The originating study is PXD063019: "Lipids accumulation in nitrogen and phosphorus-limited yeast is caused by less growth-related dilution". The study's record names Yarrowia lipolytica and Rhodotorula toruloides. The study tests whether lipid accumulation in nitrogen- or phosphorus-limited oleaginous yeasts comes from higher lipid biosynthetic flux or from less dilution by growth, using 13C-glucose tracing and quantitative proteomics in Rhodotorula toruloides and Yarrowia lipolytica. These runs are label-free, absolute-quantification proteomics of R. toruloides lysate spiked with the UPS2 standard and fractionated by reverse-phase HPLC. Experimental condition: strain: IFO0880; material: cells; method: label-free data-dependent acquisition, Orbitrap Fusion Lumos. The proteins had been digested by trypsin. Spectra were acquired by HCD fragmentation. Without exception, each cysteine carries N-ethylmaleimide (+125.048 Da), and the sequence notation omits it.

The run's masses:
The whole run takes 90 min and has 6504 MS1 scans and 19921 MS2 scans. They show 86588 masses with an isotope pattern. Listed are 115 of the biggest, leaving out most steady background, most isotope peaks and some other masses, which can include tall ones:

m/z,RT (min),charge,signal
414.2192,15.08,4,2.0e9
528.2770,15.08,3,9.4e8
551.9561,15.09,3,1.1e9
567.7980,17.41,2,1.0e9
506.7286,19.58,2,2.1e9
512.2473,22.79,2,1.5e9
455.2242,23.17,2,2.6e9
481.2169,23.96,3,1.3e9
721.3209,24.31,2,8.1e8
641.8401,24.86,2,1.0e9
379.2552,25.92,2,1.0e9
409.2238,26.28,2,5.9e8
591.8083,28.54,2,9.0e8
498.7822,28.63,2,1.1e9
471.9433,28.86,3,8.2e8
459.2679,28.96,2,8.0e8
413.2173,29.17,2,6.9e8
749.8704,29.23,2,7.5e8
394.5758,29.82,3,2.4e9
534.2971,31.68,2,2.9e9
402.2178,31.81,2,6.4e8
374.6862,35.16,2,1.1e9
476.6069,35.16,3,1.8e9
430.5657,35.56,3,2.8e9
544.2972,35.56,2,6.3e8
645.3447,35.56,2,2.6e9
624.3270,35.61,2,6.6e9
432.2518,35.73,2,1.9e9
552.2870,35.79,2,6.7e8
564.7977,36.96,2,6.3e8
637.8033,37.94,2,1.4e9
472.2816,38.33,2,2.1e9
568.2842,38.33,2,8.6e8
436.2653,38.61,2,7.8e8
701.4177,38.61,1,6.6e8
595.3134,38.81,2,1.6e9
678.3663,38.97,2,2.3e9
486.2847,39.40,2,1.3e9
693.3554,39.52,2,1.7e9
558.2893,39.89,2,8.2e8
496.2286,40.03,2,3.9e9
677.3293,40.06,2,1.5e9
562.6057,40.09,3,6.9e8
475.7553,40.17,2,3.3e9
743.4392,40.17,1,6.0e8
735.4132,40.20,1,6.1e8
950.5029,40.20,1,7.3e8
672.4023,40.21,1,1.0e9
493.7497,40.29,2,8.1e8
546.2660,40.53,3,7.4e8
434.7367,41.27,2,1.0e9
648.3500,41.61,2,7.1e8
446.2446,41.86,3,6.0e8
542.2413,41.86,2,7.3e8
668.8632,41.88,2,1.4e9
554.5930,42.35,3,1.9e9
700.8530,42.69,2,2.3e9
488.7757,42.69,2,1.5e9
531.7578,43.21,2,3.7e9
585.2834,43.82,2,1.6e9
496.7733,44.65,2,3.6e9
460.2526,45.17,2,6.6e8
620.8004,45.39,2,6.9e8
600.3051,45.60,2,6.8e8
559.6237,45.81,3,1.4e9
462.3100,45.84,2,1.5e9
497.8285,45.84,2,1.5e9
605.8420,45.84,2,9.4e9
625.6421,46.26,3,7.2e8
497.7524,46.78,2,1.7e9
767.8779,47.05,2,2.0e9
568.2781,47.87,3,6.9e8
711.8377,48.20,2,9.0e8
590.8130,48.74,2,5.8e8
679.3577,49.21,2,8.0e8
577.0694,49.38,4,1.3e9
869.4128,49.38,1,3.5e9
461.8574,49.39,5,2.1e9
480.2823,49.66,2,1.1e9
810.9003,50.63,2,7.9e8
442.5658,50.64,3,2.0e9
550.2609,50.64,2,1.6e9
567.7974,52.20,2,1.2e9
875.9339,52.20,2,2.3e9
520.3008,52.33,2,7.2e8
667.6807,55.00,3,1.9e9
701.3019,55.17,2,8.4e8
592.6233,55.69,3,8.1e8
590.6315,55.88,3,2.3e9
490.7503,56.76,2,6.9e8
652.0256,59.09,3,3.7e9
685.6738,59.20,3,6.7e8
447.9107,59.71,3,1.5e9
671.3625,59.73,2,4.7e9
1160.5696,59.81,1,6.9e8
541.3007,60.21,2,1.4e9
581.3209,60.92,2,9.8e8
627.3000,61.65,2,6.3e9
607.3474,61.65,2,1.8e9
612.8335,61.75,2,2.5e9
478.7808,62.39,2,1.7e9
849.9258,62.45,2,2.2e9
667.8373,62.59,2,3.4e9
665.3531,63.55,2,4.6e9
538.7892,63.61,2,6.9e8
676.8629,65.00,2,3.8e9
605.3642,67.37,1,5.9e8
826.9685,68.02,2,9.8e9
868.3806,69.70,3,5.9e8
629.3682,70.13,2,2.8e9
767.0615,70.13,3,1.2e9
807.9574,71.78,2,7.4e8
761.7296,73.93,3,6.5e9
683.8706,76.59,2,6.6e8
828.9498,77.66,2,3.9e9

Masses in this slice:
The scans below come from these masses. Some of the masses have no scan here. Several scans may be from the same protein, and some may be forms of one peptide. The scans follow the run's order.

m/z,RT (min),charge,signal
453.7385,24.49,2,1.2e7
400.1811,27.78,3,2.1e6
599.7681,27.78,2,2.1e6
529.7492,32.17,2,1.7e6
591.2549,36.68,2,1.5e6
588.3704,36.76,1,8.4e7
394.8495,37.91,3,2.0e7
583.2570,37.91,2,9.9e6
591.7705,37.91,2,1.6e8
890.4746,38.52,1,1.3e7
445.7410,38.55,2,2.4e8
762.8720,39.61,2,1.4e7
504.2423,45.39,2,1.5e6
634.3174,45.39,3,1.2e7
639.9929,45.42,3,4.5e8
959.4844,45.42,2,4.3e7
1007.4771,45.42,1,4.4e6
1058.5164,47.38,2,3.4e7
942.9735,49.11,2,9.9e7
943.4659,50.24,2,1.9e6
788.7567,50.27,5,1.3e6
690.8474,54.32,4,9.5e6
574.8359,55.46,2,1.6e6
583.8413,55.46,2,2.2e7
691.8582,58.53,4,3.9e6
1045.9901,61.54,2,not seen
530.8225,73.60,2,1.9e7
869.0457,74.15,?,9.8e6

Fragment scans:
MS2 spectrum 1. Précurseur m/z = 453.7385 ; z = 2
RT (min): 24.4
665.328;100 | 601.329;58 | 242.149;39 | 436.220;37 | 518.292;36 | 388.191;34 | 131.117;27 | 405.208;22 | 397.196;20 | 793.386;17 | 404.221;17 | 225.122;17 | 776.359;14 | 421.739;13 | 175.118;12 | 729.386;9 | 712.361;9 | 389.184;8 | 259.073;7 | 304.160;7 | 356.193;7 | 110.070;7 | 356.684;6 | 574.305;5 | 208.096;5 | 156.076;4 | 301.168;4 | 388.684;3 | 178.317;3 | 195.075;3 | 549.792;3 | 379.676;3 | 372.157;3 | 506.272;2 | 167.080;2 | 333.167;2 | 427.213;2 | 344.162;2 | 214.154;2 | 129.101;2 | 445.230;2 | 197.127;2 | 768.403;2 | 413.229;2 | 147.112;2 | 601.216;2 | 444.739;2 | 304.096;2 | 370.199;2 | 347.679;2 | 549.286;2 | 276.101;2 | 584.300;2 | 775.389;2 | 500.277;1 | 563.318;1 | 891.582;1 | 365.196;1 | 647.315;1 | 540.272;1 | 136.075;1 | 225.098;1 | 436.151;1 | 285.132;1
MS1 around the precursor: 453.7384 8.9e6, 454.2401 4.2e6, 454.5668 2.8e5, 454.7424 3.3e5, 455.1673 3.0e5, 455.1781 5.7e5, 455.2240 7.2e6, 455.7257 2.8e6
ID: LQM[Oxidation]LTER (secure)
Assignments:
175.12 y1
304.16 y2
405.21 y3
518.29 y4
665.33 y5
333.17 y5++
793.39 y6
397.20 y6++
242.15 b2
389.18 b3
500.28 y4-H2O
601.33 y5-CH4SO
647.32 y5-H2O
301.17 y5-CH4SO++
729.39 y6-CH4SO
776.36 y6-NH3
365.20 y6-CH4SO++
388.19 y6-H2O++
388.68 y6-NH3++
225.12 b2-NH3
372.16 b3-NH3
214.15 a2
421.74 prec-CH4SO++
276.10 internal-QM[Oxidation]

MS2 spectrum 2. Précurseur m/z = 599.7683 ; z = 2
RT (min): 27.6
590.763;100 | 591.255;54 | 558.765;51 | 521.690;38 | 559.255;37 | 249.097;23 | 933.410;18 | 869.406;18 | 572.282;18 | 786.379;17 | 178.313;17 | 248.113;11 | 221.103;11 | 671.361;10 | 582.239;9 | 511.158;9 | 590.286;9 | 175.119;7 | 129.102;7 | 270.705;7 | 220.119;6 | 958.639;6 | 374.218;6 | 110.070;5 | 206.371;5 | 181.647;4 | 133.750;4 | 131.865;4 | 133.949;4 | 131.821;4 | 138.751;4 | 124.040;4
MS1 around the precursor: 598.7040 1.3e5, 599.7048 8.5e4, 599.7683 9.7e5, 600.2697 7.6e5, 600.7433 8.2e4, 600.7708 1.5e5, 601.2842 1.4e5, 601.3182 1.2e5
ID: QHM[Oxidation]DVYFSR (secure)
Assignments:
175.12 y1
572.28 y4
786.38 y6
933.41 y7
248.11 b2-H2O
249.10 b2-NH3
511.16 b4-NH3
590.76 prec-H2O++
591.26 prec-NH3++
110.07 immonium H

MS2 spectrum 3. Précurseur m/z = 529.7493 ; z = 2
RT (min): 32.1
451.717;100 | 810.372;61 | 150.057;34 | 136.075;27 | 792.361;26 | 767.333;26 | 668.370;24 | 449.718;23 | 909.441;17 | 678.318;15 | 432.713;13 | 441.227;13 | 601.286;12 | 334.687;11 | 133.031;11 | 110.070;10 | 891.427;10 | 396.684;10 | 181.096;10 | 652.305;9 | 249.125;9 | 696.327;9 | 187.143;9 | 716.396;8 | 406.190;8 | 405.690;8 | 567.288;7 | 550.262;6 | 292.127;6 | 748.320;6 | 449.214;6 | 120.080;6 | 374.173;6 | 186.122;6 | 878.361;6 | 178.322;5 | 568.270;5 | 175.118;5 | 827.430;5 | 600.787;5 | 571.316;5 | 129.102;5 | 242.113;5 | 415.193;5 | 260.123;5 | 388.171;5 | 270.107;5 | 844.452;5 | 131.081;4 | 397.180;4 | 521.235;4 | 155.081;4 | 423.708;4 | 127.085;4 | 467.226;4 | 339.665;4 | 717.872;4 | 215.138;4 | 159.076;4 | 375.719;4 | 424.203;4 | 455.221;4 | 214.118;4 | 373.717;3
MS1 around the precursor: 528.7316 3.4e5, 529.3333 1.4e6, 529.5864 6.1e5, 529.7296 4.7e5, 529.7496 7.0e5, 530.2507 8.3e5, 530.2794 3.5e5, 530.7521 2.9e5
ID: ESIHTQNVM (secure)
Assignments:
150.06 y1
249.13 y2
467.23 b4
568.27 b5
696.33 b6
810.37 b7
405.69 b7++
909.44 b8
455.22 b8++
449.21 b4-H2O
550.26 b5-H2O
678.32 b6-H2O
339.67 b6-H2O++
792.36 b7-H2O
396.68 b7-H2O++
397.18 b7-NH3++
891.43 b8-H2O
521.24 prec-NH3++
110.07 immonium H
406.19 b7++ iso1

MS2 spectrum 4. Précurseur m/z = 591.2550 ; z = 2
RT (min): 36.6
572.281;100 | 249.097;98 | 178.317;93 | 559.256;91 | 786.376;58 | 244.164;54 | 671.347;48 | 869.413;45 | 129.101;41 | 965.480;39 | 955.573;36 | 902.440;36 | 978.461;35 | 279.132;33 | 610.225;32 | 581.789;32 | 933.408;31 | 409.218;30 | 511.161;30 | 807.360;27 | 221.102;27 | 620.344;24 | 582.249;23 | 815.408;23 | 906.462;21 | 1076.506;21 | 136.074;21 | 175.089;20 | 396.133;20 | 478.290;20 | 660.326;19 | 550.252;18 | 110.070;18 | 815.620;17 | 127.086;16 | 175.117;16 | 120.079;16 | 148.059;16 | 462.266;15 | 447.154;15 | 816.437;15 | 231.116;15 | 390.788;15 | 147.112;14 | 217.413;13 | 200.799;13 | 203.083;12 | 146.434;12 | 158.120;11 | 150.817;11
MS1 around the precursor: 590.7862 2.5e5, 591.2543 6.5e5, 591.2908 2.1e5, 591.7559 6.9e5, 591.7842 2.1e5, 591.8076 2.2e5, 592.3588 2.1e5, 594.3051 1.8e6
Compared with scan 2, this peptide measures about 17.03 Da lighter. Shared peaks include scan 2's y1, y4, y6 and y7.
ID: [Gln->pyro-Glu]-QHM[Oxidation]DVYFSR (secure)
Assignments:
175.12 y1
409.22 y3
572.28 y4
671.35 y5
786.38 y6
933.41 y7
249.10 b2
396.13 b3
511.16 b4
610.23 b5
869.41 y7-CH4SO
221.10 a2
559.26 prec-CH4SO++
582.25 prec-H2O++
110.07 immonium H
120.08 immonium F
136.07 immonium Y

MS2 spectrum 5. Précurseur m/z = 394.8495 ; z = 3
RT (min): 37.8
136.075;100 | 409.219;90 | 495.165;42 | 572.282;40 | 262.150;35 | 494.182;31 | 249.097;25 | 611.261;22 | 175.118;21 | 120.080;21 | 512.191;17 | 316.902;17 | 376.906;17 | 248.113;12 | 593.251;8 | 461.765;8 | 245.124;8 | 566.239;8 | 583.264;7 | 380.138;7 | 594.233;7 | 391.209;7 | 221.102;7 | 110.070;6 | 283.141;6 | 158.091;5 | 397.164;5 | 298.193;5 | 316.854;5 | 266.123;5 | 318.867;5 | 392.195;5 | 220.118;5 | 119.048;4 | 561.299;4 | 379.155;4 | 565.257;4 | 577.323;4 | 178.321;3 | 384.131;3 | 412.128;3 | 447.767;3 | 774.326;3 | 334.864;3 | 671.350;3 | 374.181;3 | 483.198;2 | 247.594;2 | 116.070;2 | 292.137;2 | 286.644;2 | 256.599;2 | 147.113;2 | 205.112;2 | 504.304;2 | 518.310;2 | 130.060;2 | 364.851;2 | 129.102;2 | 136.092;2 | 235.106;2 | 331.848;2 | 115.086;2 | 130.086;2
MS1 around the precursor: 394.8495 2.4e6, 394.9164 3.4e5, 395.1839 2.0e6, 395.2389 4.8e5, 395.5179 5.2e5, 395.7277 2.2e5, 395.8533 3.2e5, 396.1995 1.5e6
Compared with scan 4, the neutral mass is about 1.03 Da heavier. The peaks in common include scan 4's y1, y3, y4 and y5. Moved by the same mass: that scan's b3 to 397.16, b4 to 512.19, b5 to 611.26.
ID: QHMDVYFSR (secure)
Assignments:
175.12 y1
262.15 y2
409.22 y3
205.11 y3++
572.28 y4
286.64 y4++
671.35 y5
266.12 b2
397.16 b3
512.19 b4
256.60 b4++
611.26 b5
774.33 b6
158.09 y1-NH3
245.12 y2-NH3
391.21 y3-H2O
392.20 y3-NH3
248.11 b2-H2O
249.10 b2-NH3
379.16 b3-H2O
380.14 b3-NH3
494.18 b4-H2O
495.17 b4-NH3
247.59 b4-H2O++
593.25 b5-H2O
594.23 b5-NH3
583.26 a5
235.11 internal-FS
384.13 internal-HMD
483.20 internal-HMDV
110.07 immonium H
120.08 immonium F
136.08 immonium Y

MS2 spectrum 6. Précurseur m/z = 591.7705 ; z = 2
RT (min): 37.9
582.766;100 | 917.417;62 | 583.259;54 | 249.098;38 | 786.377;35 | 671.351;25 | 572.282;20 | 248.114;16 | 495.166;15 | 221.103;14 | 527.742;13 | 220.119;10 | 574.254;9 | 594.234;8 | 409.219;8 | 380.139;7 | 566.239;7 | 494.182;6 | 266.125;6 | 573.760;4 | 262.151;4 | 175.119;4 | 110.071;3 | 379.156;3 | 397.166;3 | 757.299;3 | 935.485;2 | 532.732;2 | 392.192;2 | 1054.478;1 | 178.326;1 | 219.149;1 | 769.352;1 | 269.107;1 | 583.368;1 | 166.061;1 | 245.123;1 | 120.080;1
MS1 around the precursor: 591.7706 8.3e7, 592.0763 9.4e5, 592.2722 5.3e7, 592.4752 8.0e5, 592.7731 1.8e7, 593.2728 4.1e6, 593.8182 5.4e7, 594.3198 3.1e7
The same neutral mass as scan 5, at another charge and at about the same time. Recurring here: scan 5's b2, b3, y1, y2, y3, y4 and y5.
ID: QHMDVYFSR (secure)
Assignments:
175.12 y1
262.15 y2
409.22 y3
572.28 y4
671.35 y5
786.38 y6
917.42 y7
1054.48 y8
527.74 y8++
266.13 b2
397.17 b3
245.12 y2-NH3
392.19 y3-NH3
769.35 y6-NH3
248.11 b2-H2O
249.10 b2-NH3
379.16 b3-H2O
380.14 b3-NH3
494.18 b4-H2O
495.17 b4-NH3
594.23 b5-NH3
757.30 b6-NH3
582.77 prec-H2O++
583.26 prec-NH3++
269.11 internal-HM
110.07 immonium H
120.08 immonium F

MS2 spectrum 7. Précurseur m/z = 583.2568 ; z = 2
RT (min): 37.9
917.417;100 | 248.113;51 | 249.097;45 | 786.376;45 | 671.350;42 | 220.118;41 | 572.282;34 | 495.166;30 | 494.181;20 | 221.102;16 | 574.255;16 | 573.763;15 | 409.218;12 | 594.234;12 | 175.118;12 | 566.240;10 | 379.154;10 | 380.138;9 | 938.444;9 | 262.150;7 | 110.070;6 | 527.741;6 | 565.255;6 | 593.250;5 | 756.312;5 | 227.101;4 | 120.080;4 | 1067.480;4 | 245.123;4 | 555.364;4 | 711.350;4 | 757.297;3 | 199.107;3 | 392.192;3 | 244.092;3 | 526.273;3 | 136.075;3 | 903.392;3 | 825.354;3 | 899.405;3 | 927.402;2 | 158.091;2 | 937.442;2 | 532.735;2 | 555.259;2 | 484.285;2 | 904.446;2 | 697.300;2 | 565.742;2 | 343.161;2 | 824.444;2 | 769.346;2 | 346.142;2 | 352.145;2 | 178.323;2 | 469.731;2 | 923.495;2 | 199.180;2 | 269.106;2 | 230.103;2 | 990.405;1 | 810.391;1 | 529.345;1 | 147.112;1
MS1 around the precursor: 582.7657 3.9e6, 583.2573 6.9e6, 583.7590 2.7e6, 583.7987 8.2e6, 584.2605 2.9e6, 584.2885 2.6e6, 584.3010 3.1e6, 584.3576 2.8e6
Compared with scan 4, this peptide measures about 16.00 Da lighter. Recurring here: that scan's b2, y1, y3, y4, y5 and y6. Shifted by that mass: that scan's b3 to 380.14, b4 to 495.17, b5 to 594.23, y7 to 917.42.
ID: [Gln->pyro-Glu]-QHMDVYFSR (secure)
Assignments:
175.12 y1
262.15 y2
409.22 y3
572.28 y4
671.35 y5
786.38 y6
917.42 y7
527.74 y8++
249.10 b2
380.14 b3
495.17 b4
594.23 b5
757.30 b6
379.15 b6++
158.09 y1-NH3
245.12 y2-NH3
392.19 y3-NH3
555.26 y4-NH3
769.35 y6-NH3
899.41 y7-H2O
221.10 a2
352.15 a3
566.24 a5
574.26 prec-H2O++
269.11 internal-HM
346.14 internal-MDV
110.07 immonium H
120.08 immonium F
136.08 immonium Y

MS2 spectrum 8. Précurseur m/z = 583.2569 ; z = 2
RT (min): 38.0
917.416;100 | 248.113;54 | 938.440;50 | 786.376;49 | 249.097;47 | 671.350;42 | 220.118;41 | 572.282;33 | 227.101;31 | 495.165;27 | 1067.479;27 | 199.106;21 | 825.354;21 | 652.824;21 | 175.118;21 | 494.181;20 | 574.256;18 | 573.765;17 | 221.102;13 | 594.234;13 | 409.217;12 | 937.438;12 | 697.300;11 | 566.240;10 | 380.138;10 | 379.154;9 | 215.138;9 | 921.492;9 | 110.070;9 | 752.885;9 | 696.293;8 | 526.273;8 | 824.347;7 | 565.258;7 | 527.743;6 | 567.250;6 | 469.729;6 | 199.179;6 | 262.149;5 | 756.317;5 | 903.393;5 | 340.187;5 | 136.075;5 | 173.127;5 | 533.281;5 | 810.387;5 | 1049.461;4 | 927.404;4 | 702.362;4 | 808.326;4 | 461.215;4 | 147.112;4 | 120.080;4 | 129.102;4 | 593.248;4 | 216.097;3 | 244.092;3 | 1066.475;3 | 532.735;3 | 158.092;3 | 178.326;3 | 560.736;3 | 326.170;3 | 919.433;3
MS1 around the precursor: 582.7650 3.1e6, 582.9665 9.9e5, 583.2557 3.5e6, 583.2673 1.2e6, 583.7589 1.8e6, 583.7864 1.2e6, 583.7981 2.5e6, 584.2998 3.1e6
The same precursor as scan 7 and at about the same time. Recurring here: that scan's y1, y2, y3, y4, y5, y6, y7 and y8++.
ID: [Gln->pyro-Glu]-QHMDVYFSR (secure)
Assignments:
175.12 y1
262.15 y2
409.22 y3
572.28 y4
671.35 y5
786.38 y6
917.42 y7
527.74 y8++
249.10 b2
380.14 b3
495.17 b4
594.23 b5
379.15 b6++
158.09 y1-NH3
221.10 a2
566.24 a5
574.26 prec-H2O++
110.07 immonium H
120.08 immonium F
136.08 immonium Y

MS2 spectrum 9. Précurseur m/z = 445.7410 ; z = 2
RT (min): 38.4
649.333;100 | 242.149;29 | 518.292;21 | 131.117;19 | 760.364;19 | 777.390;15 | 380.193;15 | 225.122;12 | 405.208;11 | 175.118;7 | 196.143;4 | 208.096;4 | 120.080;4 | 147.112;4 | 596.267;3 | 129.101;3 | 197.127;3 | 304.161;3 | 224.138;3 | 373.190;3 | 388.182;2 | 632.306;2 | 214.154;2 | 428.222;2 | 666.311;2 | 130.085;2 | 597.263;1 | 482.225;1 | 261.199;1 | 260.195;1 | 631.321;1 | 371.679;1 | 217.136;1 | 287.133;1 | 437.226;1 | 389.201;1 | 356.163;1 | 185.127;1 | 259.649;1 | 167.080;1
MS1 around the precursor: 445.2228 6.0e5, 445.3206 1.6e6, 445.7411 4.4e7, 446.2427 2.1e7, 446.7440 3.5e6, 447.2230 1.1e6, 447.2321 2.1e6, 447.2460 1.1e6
Compared with scan 1, the neutral mass is about 16.00 Da lighter. The peaks in common include that scan's b2, y1, y2, y3 and y4. Shifted by that mass, divided by the ion's charge: scan 1's b3 to 373.19, y5 to 649.33, y6 to 777.39, y6++ to 389.20.
ID: LQMLTER (secure)
Assignments:
175.12 y1
304.16 y2
405.21 y3
518.29 y4
259.65 y4++
649.33 y5
777.39 y6
389.20 y6++
242.15 b2
373.19 b3
287.13 y2-NH3
388.18 y3-NH3
631.32 y5-H2O
632.31 y5-NH3
760.36 y6-NH3
380.19 y6-H2O++
224.14 b2-H2O
225.12 b2-NH3
356.16 b3-NH3
214.15 a2
437.23 prec-NH3++

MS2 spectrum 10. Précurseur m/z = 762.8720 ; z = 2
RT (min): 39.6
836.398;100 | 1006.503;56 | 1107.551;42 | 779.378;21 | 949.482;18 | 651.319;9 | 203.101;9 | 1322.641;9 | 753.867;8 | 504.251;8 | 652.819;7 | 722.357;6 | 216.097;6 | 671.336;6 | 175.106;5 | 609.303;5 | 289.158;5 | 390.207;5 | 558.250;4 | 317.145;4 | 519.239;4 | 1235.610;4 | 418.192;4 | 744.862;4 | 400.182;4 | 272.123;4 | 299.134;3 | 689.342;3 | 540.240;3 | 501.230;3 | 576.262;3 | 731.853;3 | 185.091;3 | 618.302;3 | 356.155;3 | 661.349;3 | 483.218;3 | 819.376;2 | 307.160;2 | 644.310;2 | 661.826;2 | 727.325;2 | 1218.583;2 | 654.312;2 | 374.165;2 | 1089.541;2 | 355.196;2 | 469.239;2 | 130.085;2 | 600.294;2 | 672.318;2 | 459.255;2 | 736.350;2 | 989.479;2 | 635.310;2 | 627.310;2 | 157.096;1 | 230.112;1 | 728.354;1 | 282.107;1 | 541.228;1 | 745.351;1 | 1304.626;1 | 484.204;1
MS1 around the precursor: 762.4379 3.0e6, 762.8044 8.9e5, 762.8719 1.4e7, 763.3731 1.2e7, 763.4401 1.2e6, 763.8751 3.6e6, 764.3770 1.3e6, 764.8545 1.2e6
ID: TTSQTGIGGAFNTGGR (secure)
Assignments:
289.16 y3
390.21 y4
504.25 y5
651.32 y6
722.36 y7
779.38 y8
836.40 y9
949.48 y10
1006.50 y11
1107.55 y12
1235.61 y13
618.30 y13++
1322.64 y14
661.83 y14++
203.10 b2
418.19 b4
519.24 b5
576.26 b6
689.34 b7
819.38 y9-NH3
989.48 y11-NH3
1089.54 y12-H2O
609.30 y13-H2O++
1304.63 y14-H2O
652.82 y14-H2O++
185.09 b2-H2O
272.12 b3-H2O
400.18 b4-H2O
501.23 b5-H2O
558.25 b6-H2O
671.34 b7-H2O
672.32 b7-NH3
728.35 b8-H2O
1218.58 b13-H2O
175.11 a2
661.35 a7
753.87 prec-H2O++
216.10 internal-SQ
230.11 internal-QT
299.13 internal-TSQ-H2O
317.15 internal-TSQ
374.17 internal-SQTG

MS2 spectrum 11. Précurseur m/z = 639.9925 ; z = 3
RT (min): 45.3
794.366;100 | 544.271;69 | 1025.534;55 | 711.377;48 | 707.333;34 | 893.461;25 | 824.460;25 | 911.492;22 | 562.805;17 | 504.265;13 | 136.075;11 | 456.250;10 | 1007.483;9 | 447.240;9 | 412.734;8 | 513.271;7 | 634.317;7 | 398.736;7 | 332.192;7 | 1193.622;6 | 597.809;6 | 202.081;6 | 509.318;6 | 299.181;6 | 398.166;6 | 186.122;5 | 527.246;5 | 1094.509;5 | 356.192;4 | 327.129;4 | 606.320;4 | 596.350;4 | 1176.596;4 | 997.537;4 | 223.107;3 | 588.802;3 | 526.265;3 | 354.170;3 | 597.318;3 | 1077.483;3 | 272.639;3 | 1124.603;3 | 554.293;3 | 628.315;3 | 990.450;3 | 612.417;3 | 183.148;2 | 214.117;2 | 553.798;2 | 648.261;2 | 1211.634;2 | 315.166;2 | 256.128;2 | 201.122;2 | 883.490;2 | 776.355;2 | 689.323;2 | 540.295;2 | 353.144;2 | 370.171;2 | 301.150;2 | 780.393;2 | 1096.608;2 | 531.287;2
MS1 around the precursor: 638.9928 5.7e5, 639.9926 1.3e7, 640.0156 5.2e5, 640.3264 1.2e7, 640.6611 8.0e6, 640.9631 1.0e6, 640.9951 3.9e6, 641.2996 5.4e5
ID: AARPISDLSNVSYPDNAK (secure)
Assignments:
332.19 y3
544.27 y5
272.64 y5++
707.33 y6
354.17 y6++
794.37 y7
1007.48 y9
1094.51 y10
299.18 b3
509.32 b5
596.35 b6
711.38 b7
356.19 b7++
824.46 b8
412.73 b8++
911.49 b9
456.25 b9++
1025.53 b10
513.27 b10++
1124.60 b11
562.81 b11++
1211.63 b12
606.32 b12++
201.12 y2-NH3
315.17 y3-NH3
526.27 y5-H2O
527.25 y5-NH3
689.32 y6-H2O
776.36 y7-H2O
990.45 y9-NH3
1077.48 y10-NH3
447.24 b9-H2O++
504.27 b10-H2O++
553.80 b11-H2O++
554.29 b11-NH3++
1193.62 b12-H2O
597.32 b12-H2O++
597.81 b12-NH3++
997.54 a10
1096.61 a11
634.32 prec-NH3+++
186.12 internal-NV-CO
202.08 internal-SN
214.12 internal-NV
301.15 internal-SNV
327.13 internal-PDN
398.17 internal-PDNA
136.08 immonium Y

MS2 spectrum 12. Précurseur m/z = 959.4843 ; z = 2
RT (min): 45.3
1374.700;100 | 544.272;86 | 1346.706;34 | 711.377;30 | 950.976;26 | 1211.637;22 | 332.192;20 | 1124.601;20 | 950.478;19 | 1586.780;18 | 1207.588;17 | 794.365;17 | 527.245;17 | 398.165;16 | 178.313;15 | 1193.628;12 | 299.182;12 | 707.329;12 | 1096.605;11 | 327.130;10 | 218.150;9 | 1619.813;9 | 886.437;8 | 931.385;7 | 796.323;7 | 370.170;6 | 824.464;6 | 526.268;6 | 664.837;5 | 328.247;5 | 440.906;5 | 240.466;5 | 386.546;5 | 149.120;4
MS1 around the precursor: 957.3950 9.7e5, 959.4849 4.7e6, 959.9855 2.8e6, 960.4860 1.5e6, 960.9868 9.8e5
Same neutral mass as scan 11, at another charge and at about the same time. Shared peaks include scan 11's b7, b8, b11, b12, y3, y5, y6 and y7.
ID: AARPISDLSNVSYPDNAK (secure)
Assignments:
218.15 y2
332.19 y3
544.27 y5
707.33 y6
794.37 y7
1207.59 y11
299.18 b3
711.38 b7
824.46 b8
1124.60 b11
1211.64 b12
1374.70 b13
1586.78 b15
886.44 b17++
526.27 y5-H2O
527.25 y5-NH3
1193.63 b12-H2O
1096.61 a11
1346.71 a13
950.48 prec-H2O++
950.98 prec-NH3++
327.13 internal-PDN
398.17 internal-PDNA

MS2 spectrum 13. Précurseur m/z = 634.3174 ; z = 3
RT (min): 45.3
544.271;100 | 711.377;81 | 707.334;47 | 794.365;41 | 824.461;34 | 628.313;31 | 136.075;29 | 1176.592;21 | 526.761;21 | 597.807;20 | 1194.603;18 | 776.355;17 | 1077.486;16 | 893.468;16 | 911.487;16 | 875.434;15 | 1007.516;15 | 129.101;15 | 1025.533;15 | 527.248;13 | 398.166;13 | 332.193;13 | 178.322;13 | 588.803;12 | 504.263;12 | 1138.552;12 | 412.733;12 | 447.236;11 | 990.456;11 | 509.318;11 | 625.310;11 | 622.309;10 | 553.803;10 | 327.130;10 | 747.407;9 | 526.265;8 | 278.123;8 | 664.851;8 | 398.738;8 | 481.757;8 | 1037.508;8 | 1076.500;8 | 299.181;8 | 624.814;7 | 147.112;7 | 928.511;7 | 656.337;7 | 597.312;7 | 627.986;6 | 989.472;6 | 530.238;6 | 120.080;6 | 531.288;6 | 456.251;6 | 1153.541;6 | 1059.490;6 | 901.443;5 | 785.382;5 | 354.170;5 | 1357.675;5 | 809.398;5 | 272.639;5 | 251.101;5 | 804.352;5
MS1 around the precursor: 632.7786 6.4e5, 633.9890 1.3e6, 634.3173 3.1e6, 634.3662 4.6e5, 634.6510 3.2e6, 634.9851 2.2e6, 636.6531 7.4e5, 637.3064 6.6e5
ID: AARPISDLSN[Ammonia-loss]VSYPDNAK (uncertain)
Assignments:
147.11 y1
332.19 y3
544.27 y5
272.64 y5++
707.33 y6
354.17 y6++
794.37 y7
990.46 y9
1077.49 y10
299.18 b3
509.32 b5
711.38 b7
824.46 b8
412.73 b8++
911.49 b9
456.25 b9++
1194.60 b12
597.81 b12++
1357.68 b13
785.38 b15++
129.10 y1-H2O
526.27 y5-H2O
527.25 y5-NH3
776.36 y7-H2O
530.24 y10-H2O++
1176.59 b12-H2O
588.80 b12-H2O++
628.31 prec-H2O+++
251.10 internal-SY
327.13 internal-PDN
398.17 internal-PDNA
136.08 immonium Y

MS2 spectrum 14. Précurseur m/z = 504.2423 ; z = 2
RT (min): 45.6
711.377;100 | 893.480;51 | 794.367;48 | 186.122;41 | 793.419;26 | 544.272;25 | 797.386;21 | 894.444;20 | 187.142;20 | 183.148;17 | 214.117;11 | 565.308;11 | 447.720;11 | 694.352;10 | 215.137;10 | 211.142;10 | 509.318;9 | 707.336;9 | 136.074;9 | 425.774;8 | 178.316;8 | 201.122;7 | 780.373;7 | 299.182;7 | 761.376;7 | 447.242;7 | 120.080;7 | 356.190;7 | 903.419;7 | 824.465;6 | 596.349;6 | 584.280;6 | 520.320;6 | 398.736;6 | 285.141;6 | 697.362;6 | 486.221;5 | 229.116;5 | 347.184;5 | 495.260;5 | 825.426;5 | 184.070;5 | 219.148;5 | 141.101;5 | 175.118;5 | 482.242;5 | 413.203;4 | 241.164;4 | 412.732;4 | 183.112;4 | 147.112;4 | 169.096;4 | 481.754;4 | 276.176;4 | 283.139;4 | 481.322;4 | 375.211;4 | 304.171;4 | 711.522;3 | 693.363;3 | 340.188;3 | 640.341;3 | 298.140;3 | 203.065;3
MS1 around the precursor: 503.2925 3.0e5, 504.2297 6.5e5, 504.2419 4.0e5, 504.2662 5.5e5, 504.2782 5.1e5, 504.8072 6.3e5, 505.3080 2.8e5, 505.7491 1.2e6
Against scan 12, this peptide measures about 910.48 Da lighter. The two peak together, so the shorter may have broken off the longer in the ion source. Recurring here: scan 12's y5, y6 and y7. Moved by the same mass: that scan's b11 to 214.12 (b2 here).
ID: NVSYPDNAK (probable)
Assignments:
147.11 y1
544.27 y5
707.34 y6
794.37 y7
214.12 b2
201.12 y2-NH3
283.14 b3-H2O
186.12 a2
136.07 immonium Y

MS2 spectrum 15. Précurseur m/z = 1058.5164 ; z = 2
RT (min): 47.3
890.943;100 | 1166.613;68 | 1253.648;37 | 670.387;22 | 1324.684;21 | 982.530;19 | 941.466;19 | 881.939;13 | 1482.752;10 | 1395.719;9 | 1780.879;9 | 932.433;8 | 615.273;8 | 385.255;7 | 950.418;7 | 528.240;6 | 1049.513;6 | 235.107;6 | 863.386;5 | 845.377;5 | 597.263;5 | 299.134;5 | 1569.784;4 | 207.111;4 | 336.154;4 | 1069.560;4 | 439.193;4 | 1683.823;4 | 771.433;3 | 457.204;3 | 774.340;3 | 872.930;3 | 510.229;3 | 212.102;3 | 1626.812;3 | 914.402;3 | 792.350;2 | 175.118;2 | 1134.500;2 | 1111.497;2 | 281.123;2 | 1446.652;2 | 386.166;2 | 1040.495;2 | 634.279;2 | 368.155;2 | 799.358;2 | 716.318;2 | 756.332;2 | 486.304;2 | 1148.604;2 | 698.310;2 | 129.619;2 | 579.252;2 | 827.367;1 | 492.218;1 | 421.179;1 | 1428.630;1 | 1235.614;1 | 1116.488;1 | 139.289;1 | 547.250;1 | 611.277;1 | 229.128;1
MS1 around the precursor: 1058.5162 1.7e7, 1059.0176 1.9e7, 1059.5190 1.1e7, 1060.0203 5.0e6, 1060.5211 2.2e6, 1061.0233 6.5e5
ID: SFTPGGSSAASPSPNTPSTPLR (secure)
Assignments:
175.12 y1
385.26 y3
486.30 y4
670.39 y6
771.43 y7
982.53 y9
1069.56 y10
1166.61 y11
1253.65 y12
1324.68 y13
1395.72 y14
1482.75 y15
1569.78 y16
1626.81 y17
1683.82 y18
1780.88 y19
890.94 y19++
941.47 y20++
235.11 b2
336.15 b3
547.25 b6
634.28 b7
792.35 b9
863.39 b10
950.42 b11
1134.50 b13
1446.65 b16
1148.60 y11-H2O
881.94 y19-H2O++
774.34 b9-H2O
845.38 b10-H2O
1116.49 b13-H2O
1428.63 b16-H2O
207.11 a2
1049.51 prec-H2O++
212.10 internal-PN
281.12 internal-SPN-H2O
299.13 internal-SPN
386.17 internal-PGGSS
457.20 internal-PGGSSA

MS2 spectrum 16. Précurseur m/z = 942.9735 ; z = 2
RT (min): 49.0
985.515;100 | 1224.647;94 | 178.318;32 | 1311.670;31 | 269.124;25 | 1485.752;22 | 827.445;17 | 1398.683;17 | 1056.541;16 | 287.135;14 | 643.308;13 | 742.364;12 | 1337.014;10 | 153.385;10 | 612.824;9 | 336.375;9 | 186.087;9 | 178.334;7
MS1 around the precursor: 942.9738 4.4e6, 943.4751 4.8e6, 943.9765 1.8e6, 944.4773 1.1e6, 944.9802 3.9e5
ID: NATLSSSPAAPPAFSNGAPK (probable)
Assignments:
985.52 y10
1056.54 y11
1224.65 y13
612.82 y13++
1311.67 y14
1398.68 y15
1485.75 y16
186.09 b2
287.14 b3
269.12 b3-H2O
643.31 b7-H2O

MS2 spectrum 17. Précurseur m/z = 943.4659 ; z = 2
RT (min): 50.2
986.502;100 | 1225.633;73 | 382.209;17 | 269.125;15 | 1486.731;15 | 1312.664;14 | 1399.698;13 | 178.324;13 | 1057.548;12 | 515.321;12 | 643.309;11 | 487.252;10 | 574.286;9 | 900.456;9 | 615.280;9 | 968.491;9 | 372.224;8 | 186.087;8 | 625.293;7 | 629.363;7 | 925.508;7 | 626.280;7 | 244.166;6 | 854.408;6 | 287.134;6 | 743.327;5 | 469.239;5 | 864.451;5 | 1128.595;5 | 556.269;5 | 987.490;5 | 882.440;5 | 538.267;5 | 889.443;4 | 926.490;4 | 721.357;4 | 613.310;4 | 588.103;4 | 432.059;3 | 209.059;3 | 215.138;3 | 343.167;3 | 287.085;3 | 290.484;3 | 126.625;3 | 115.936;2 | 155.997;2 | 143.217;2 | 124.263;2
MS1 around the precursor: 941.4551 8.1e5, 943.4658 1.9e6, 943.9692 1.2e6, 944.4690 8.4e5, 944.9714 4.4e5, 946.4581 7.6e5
Compared with scan 16, this peptide measures about 0.98 Da heavier. Shared peaks include scan 16's b2 and b3. Moved by the same mass, divided by the ion's charge: that scan's y10 to 986.50, y11 to 1057.55, y13 to 1225.63, y13++ to 613.31, y16 to 1486.73.
ID: NATLSSSPAAPPAFSN[Deamidated]GAPK (probable)
Assignments:
244.17 y2
372.22 y4
721.36 y7
889.44 y9
986.50 y10
1057.55 y11
1128.60 y12
1225.63 y13
613.31 y13++
1486.73 y16
186.09 b2
287.13 b3
487.25 b5
574.29 b6
900.46 b10
1312.66 b14
1399.70 b15
968.49 y10-H2O
269.13 b3-H2O
382.21 b4-H2O
469.24 b5-H2O
556.27 b6-H2O
643.31 b7-H2O
882.44 b10-H2O
615.28 internal-PPAFSN[Deamidated]

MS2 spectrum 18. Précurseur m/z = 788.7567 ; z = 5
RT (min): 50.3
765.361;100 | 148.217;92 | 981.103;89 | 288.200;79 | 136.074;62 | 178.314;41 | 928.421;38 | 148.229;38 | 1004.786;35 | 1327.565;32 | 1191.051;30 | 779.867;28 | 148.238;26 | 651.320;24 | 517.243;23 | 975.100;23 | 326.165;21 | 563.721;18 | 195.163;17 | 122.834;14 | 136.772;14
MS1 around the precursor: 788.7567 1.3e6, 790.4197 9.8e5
ID: no reliable match

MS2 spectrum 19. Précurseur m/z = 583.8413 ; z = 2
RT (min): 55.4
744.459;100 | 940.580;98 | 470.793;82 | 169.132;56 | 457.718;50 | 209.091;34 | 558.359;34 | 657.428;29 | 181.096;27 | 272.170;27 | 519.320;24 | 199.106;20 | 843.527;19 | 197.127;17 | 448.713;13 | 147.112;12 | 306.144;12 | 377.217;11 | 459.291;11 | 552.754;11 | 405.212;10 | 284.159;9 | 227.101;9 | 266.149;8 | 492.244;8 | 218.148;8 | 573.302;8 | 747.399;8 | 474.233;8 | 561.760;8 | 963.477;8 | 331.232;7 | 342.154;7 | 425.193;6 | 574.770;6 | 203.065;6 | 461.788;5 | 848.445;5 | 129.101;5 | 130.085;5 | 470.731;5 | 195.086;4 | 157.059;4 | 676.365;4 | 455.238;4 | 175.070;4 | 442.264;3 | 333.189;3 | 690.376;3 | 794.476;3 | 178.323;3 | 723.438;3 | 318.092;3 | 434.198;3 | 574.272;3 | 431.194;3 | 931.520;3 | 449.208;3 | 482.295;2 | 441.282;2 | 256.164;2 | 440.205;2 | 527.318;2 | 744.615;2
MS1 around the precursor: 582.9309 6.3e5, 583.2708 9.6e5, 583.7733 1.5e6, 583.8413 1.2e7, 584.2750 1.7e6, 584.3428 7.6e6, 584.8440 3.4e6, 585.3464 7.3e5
ID: EPPVSVVQLAK (secure)
Assignments:
147.11 y1
218.15 y2
331.23 y3
459.29 y4
558.36 y5
657.43 y6
744.46 y7
843.53 y8
940.58 y9
470.79 y9++
519.32 y10++
227.10 b2
129.10 y1-H2O
130.09 y1-NH3
441.28 y4-H2O
442.26 y4-NH3
461.79 y9-H2O++
209.09 b2-H2O
306.14 b3-H2O
405.21 b4-H2O
492.24 b5-H2O
690.38 b7-H2O
931.52 b9-H2O
199.11 a2
169.13 internal-PV-CO
197.13 internal-PV
266.15 internal-PVS-H2O
284.16 internal-PVS
482.30 internal-PVSVV

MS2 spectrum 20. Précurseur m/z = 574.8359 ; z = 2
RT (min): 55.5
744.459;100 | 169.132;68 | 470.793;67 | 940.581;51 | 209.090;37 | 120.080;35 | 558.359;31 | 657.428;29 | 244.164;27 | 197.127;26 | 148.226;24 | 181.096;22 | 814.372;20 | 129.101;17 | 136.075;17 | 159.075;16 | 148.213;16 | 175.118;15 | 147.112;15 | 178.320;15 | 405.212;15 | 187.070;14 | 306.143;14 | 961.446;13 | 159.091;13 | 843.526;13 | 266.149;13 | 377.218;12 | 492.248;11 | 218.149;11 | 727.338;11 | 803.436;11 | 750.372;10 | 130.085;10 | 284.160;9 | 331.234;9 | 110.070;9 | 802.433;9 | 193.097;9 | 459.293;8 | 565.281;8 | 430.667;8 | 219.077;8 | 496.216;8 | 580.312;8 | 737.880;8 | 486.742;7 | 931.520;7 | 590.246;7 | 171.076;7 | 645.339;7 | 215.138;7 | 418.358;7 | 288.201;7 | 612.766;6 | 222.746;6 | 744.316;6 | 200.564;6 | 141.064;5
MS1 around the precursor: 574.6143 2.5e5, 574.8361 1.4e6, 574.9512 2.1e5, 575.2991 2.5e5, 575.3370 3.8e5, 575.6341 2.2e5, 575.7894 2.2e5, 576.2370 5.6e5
Compared with scan 19, this peptide measures about 18.01 Da lighter. Shared peaks include that scan's y3, y4, y5, y6, y7, y8, y9 and y9++. Shifted by that mass: scan 19's b2 to 209.09.
ID: [Glu->pyro-Glu]-EPPVSVVQLAK (favoured)
Assignments:
147.11 y1
218.15 y2
331.23 y3
459.29 y4
558.36 y5
657.43 y6
744.46 y7
843.53 y8
940.58 y9
470.79 y9++
209.09 b2
306.14 b3
405.21 b4
492.25 b5
931.52 b9
129.10 y1-H2O
130.09 y1-NH3
181.10 a2
377.22 a4
169.13 internal-PV-CO
197.13 internal-PV
266.15 internal-PVS-H2O
284.16 internal-PVS

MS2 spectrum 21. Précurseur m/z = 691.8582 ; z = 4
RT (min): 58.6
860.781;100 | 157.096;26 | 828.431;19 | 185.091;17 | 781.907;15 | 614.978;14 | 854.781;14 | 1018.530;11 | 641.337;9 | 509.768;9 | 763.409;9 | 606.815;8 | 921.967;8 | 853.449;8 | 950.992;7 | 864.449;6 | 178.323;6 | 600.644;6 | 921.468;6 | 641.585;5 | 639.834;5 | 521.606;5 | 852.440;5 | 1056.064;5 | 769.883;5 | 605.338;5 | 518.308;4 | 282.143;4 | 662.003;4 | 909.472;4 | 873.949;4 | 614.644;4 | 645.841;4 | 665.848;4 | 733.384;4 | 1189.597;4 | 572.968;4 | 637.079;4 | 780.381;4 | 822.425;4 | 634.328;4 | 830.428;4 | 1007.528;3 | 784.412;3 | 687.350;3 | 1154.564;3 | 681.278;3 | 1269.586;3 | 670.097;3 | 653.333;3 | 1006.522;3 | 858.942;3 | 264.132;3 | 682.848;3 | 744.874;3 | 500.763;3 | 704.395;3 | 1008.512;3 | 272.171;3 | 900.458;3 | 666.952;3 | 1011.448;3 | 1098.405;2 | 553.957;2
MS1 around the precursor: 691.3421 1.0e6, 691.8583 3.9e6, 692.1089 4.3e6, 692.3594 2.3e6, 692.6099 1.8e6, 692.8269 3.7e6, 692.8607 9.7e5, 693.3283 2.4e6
ID: SPPPSTSPLPHVGAHLGNPGTASSFVPR (secure)
Assignments:
272.17 y2
518.31 y4
605.34 y5
763.41 y7
921.47 y9
1018.53 y10
509.77 y10++
1189.60 y12
784.41 y16++
1007.53 y20++
1056.06 y21++
733.38 y22+++
828.43 y25+++
860.78 y26+++
645.84 y26++++
670.10 y27++++
185.09 b2
282.14 b3
864.45 b9
873.95 b18++
950.99 b20++
634.33 b20+++
500.76 y10-H2O++
264.13 b3-H2O
157.10 a2
687.35 prec-H2O++++

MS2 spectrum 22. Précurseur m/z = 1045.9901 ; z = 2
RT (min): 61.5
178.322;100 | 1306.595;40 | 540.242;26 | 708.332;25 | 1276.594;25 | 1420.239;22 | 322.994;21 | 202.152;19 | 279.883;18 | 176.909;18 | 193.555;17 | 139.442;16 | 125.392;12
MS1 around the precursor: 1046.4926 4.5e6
ID: ASASPASAAAPQAGSSAPAPFNY (uncertain)
Assignments:
540.24 y4
708.33 y6
1306.60 y13

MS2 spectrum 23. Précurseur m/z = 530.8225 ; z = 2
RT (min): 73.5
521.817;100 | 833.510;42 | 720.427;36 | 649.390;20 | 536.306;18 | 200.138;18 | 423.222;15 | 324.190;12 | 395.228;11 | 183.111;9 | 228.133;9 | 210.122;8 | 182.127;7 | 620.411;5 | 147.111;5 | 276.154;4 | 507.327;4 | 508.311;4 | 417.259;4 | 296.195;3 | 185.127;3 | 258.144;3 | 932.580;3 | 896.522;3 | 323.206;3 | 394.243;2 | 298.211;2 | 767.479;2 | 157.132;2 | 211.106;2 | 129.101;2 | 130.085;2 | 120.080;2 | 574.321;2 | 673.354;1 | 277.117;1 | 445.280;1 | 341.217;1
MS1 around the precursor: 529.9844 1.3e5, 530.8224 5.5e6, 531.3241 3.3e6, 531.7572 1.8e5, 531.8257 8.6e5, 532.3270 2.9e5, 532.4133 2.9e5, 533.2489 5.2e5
ID: QVIALIFEK (secure)
Assignments:
147.11 y1
276.15 y2
423.22 y3
536.31 y4
649.39 y5
720.43 y6
833.51 y7
417.26 y7++
932.58 y8
228.13 b2
341.22 b3
129.10 y1-H2O
130.09 y1-NH3
258.14 y2-H2O
210.12 b2-H2O
211.11 b2-NH3
323.21 b3-H2O
324.19 b3-NH3
394.24 b4-H2O
395.23 b4-NH3
507.33 b5-H2O
508.31 b5-NH3
620.41 b6-H2O
767.48 b7-H2O
896.52 b8-H2O
200.14 a2
521.82 prec-H2O++
157.13 internal-IA-CO
185.13 internal-IA
277.12 internal-FE
298.21 internal-IAL
445.28 internal-ALIF
120.08 immonium F

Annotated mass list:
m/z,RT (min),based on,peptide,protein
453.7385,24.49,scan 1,LQM[Oxidation]LTER,BY PROTMAP: gi|472587272|gb|EMS24771.1| translation initiation factor eIF-4F [Rhodosporidium toruloides NP11] gi|647401199|emb|CDR47281.1| RHTO0S14e01486g1_1 [Rhodosporidium toruloides] (A0A0K3CEB0)
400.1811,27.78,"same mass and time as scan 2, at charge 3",QHM[Oxidation]DVYFSR,BY PROTMAP: gi|472587272|gb|EMS24771.1| translation initiation factor eIF-4F [Rhodosporidium toruloides NP11] gi|647401199|emb|CDR47281.1| RHTO0S14e01486g1_1 [Rhodosporidium toruloides] (A0A0K3CEB0)
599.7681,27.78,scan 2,QHM[Oxidation]DVYFSR,BY PROTMAP: gi|472587272|gb|EMS24771.1| translation initiation factor eIF-4F [Rhodosporidium toruloides NP11] gi|647401199|emb|CDR47281.1| RHTO0S14e01486g1_1 [Rhodosporidium toruloides] (A0A0K3CEB0)
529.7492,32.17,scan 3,ESIHTQNVM,glutamate-5-semialdehyde dehydrogenase (A0A511KHQ6)
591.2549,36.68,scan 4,[Gln->pyro-Glu]-QHM[Oxidation]DVYFSR,BY PROTMAP: gi|472587272|gb|EMS24771.1| translation initiation factor eIF-4F [Rhodosporidium toruloides NP11] gi|647401199|emb|CDR47281.1| RHTO0S14e01486g1_1 [Rhodosporidium toruloides] (A0A0K3CEB0)
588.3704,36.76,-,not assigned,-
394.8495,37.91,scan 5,QHMDVYFSR,BY PROTMAP: gi|472587272|gb|EMS24771.1| translation initiation factor eIF-4F [Rhodosporidium toruloides NP11] gi|647401199|emb|CDR47281.1| RHTO0S14e01486g1_1 [Rhodosporidium toruloides] (A0A0K3CEB0)
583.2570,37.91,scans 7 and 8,[Gln->pyro-Glu]-QHMDVYFSR,BY PROTMAP: gi|472587272|gb|EMS24771.1| translation initiation factor eIF-4F [Rhodosporidium toruloides NP11] gi|647401199|emb|CDR47281.1| RHTO0S14e01486g1_1 [Rhodosporidium toruloides] (A0A0K3CEB0)
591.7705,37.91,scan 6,QHMDVYFSR,BY PROTMAP: gi|472587272|gb|EMS24771.1| translation initiation factor eIF-4F [Rhodosporidium toruloides NP11] gi|647401199|emb|CDR47281.1| RHTO0S14e01486g1_1 [Rhodosporidium toruloides] (A0A0K3CEB0)
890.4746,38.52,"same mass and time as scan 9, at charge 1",LQMLTER,BY PROTMAP: gi|472587272|gb|EMS24771.1| translation initiation factor eIF-4F [Rhodosporidium toruloides NP11] gi|647401199|emb|CDR47281.1| RHTO0S14e01486g1_1 [Rhodosporidium toruloides] (A0A0K3CEB0)
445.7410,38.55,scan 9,LQMLTER,BY PROTMAP: gi|472587272|gb|EMS24771.1| translation initiation factor eIF-4F [Rhodosporidium toruloides NP11] gi|647401199|emb|CDR47281.1| RHTO0S14e01486g1_1 [Rhodosporidium toruloides] (A0A0K3CEB0)
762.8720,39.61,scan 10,TTSQTGIGGAFNTGGR,BY PROTMAP: gi|472587272|gb|EMS24771.1| translation initiation factor eIF-4F [Rhodosporidium toruloides NP11] gi|647401199|emb|CDR47281.1| RHTO0S14e01486g1_1 [Rhodosporidium toruloides] (A0A0K3CEB0)
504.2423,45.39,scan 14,NVSYPDNAK,BY PROTMAP: gi|472587272|gb|EMS24771.1| translation initiation factor eIF-4F [Rhodosporidium toruloides NP11] gi|647401199|emb|CDR47281.1| RHTO0S14e01486g1_1 [Rhodosporidium toruloides] (A0A0K3CEB0)
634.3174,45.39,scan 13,AARPISDLSN[Ammonia-loss]VSYPDNAK (only a guess),"BY PROTMAP: gi|472587272|gb|EMS24771.1| translation initiation factor eIF-4F [Rhodosporidium toruloides NP11] gi|647401199|emb|CDR47281.1| RHTO0S14e01486g1_1 [Rhodosporidium toruloides] (A0A0K3CEB0), if the peptide is right"
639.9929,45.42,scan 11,AARPISDLSNVSYPDNAK,BY PROTMAP: gi|472587272|gb|EMS24771.1| translation initiation factor eIF-4F [Rhodosporidium toruloides NP11] gi|647401199|emb|CDR47281.1| RHTO0S14e01486g1_1 [Rhodosporidium toruloides] (A0A0K3CEB0)
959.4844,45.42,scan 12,AARPISDLSNVSYPDNAK,BY PROTMAP: gi|472587272|gb|EMS24771.1| translation initiation factor eIF-4F [Rhodosporidium toruloides NP11] gi|647401199|emb|CDR47281.1| RHTO0S14e01486g1_1 [Rhodosporidium toruloides] (A0A0K3CEB0)
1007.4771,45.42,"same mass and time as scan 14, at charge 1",NVSYPDNAK,BY PROTMAP: gi|472587272|gb|EMS24771.1| translation initiation factor eIF-4F [Rhodosporidium toruloides NP11] gi|647401199|emb|CDR47281.1| RHTO0S14e01486g1_1 [Rhodosporidium toruloides] (A0A0K3CEB0)
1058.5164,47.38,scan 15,SFTPGGSSAASPSPNTPSTPLR,BY PROTMAP: gi|472587272|gb|EMS24771.1| translation initiation factor eIF-4F [Rhodosporidium toruloides NP11] gi|647401199|emb|CDR47281.1| RHTO0S14e01486g1_1 [Rhodosporidium toruloides] (A0A0K3CEB0)
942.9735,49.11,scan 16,NATLSSSPAAPPAFSNGAPK,BY PROTMAP: gi|472587272|gb|EMS24771.1| translation initiation factor eIF-4F [Rhodosporidium toruloides NP11] gi|647401199|emb|CDR47281.1| RHTO0S14e01486g1_1 [Rhodosporidium toruloides] (A0A0K3CEB0)
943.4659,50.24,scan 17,NATLSSSPAAPPAFSN[Deamidated]GAPK,BY PROTMAP: gi|472587272|gb|EMS24771.1| translation initiation factor eIF-4F [Rhodosporidium toruloides NP11] gi|647401199|emb|CDR47281.1| RHTO0S14e01486g1_1 [Rhodosporidium toruloides] (A0A0K3CEB0)
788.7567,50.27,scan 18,not assigned,-
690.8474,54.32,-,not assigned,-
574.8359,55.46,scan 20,[Glu->pyro-Glu]-EPPVSVVQLAK (uncertain),"glutamate-5-semialdehyde dehydrogenase (A0A511KHQ6), if the peptide is right"
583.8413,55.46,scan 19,EPPVSVVQLAK,glutamate-5-semialdehyde dehydrogenase (A0A511KHQ6)
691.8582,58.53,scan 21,SPPPSTSPLPHVGAHLGNPGTASSFVPR,BY PROTMAP: gi|472587272|gb|EMS24771.1| translation initiation factor eIF-4F [Rhodosporidium toruloides NP11] gi|647401199|emb|CDR47281.1| RHTO0S14e01486g1_1 [Rhodosporidium toruloides] (A0A0K3CEB0)
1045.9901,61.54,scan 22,ASASPASAAAPQAGSSAPAPFNY (uncertain),"BY PROTMAP: gi|472587272|gb|EMS24771.1| translation initiation factor eIF-4F [Rhodosporidium toruloides NP11] gi|647401199|emb|CDR47281.1| RHTO0S14e01486g1_1 [Rhodosporidium toruloides] (A0A0K3CEB0), if the peptide is right"
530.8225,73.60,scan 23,QVIALIFEK,BY PROTMAP: gi|472587272|gb|EMS24771.1| translation initiation factor eIF-4F [Rhodosporidium toruloides NP11] gi|647401199|emb|CDR47281.1| RHTO0S14e01486g1_1 [Rhodosporidium toruloides] (A0A0K3CEB0)
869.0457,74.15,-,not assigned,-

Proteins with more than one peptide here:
- Scans 1, 2, 4, 5, 6, 7, 8, 9, 10, 11, 12, 14, 15, 16, 17, 21 and 23: 9 peptides of BY PROTMAP: gi|472587272|gb|EMS24771.1| translation initiation factor eIF-4F [Rhodosporidium toruloides NP11] gi|647401199|emb|CDR47281.1| RHTO0S14e01486g1_1 [Rhodosporidium toruloides] (FGENESH: predicted gene_2.561, A0A0K3CEB0). These scans cover residues 282-301, 364-391, 605-626, 911-928, 1064-1079, 1185-1193, 1326-1332 and 1374-1382 of its 1744 residues. Scans 13 and 22 may belong here too.
- Scans 3 and 19: 2 peptides of glutamate-5-semialdehyde dehydrogenase (Rt10032_c06g3001, A0A511KHQ6). These scans cover residues 137-147 and 1047-1055 of its 1348 residues. Scan 20 may belong here too.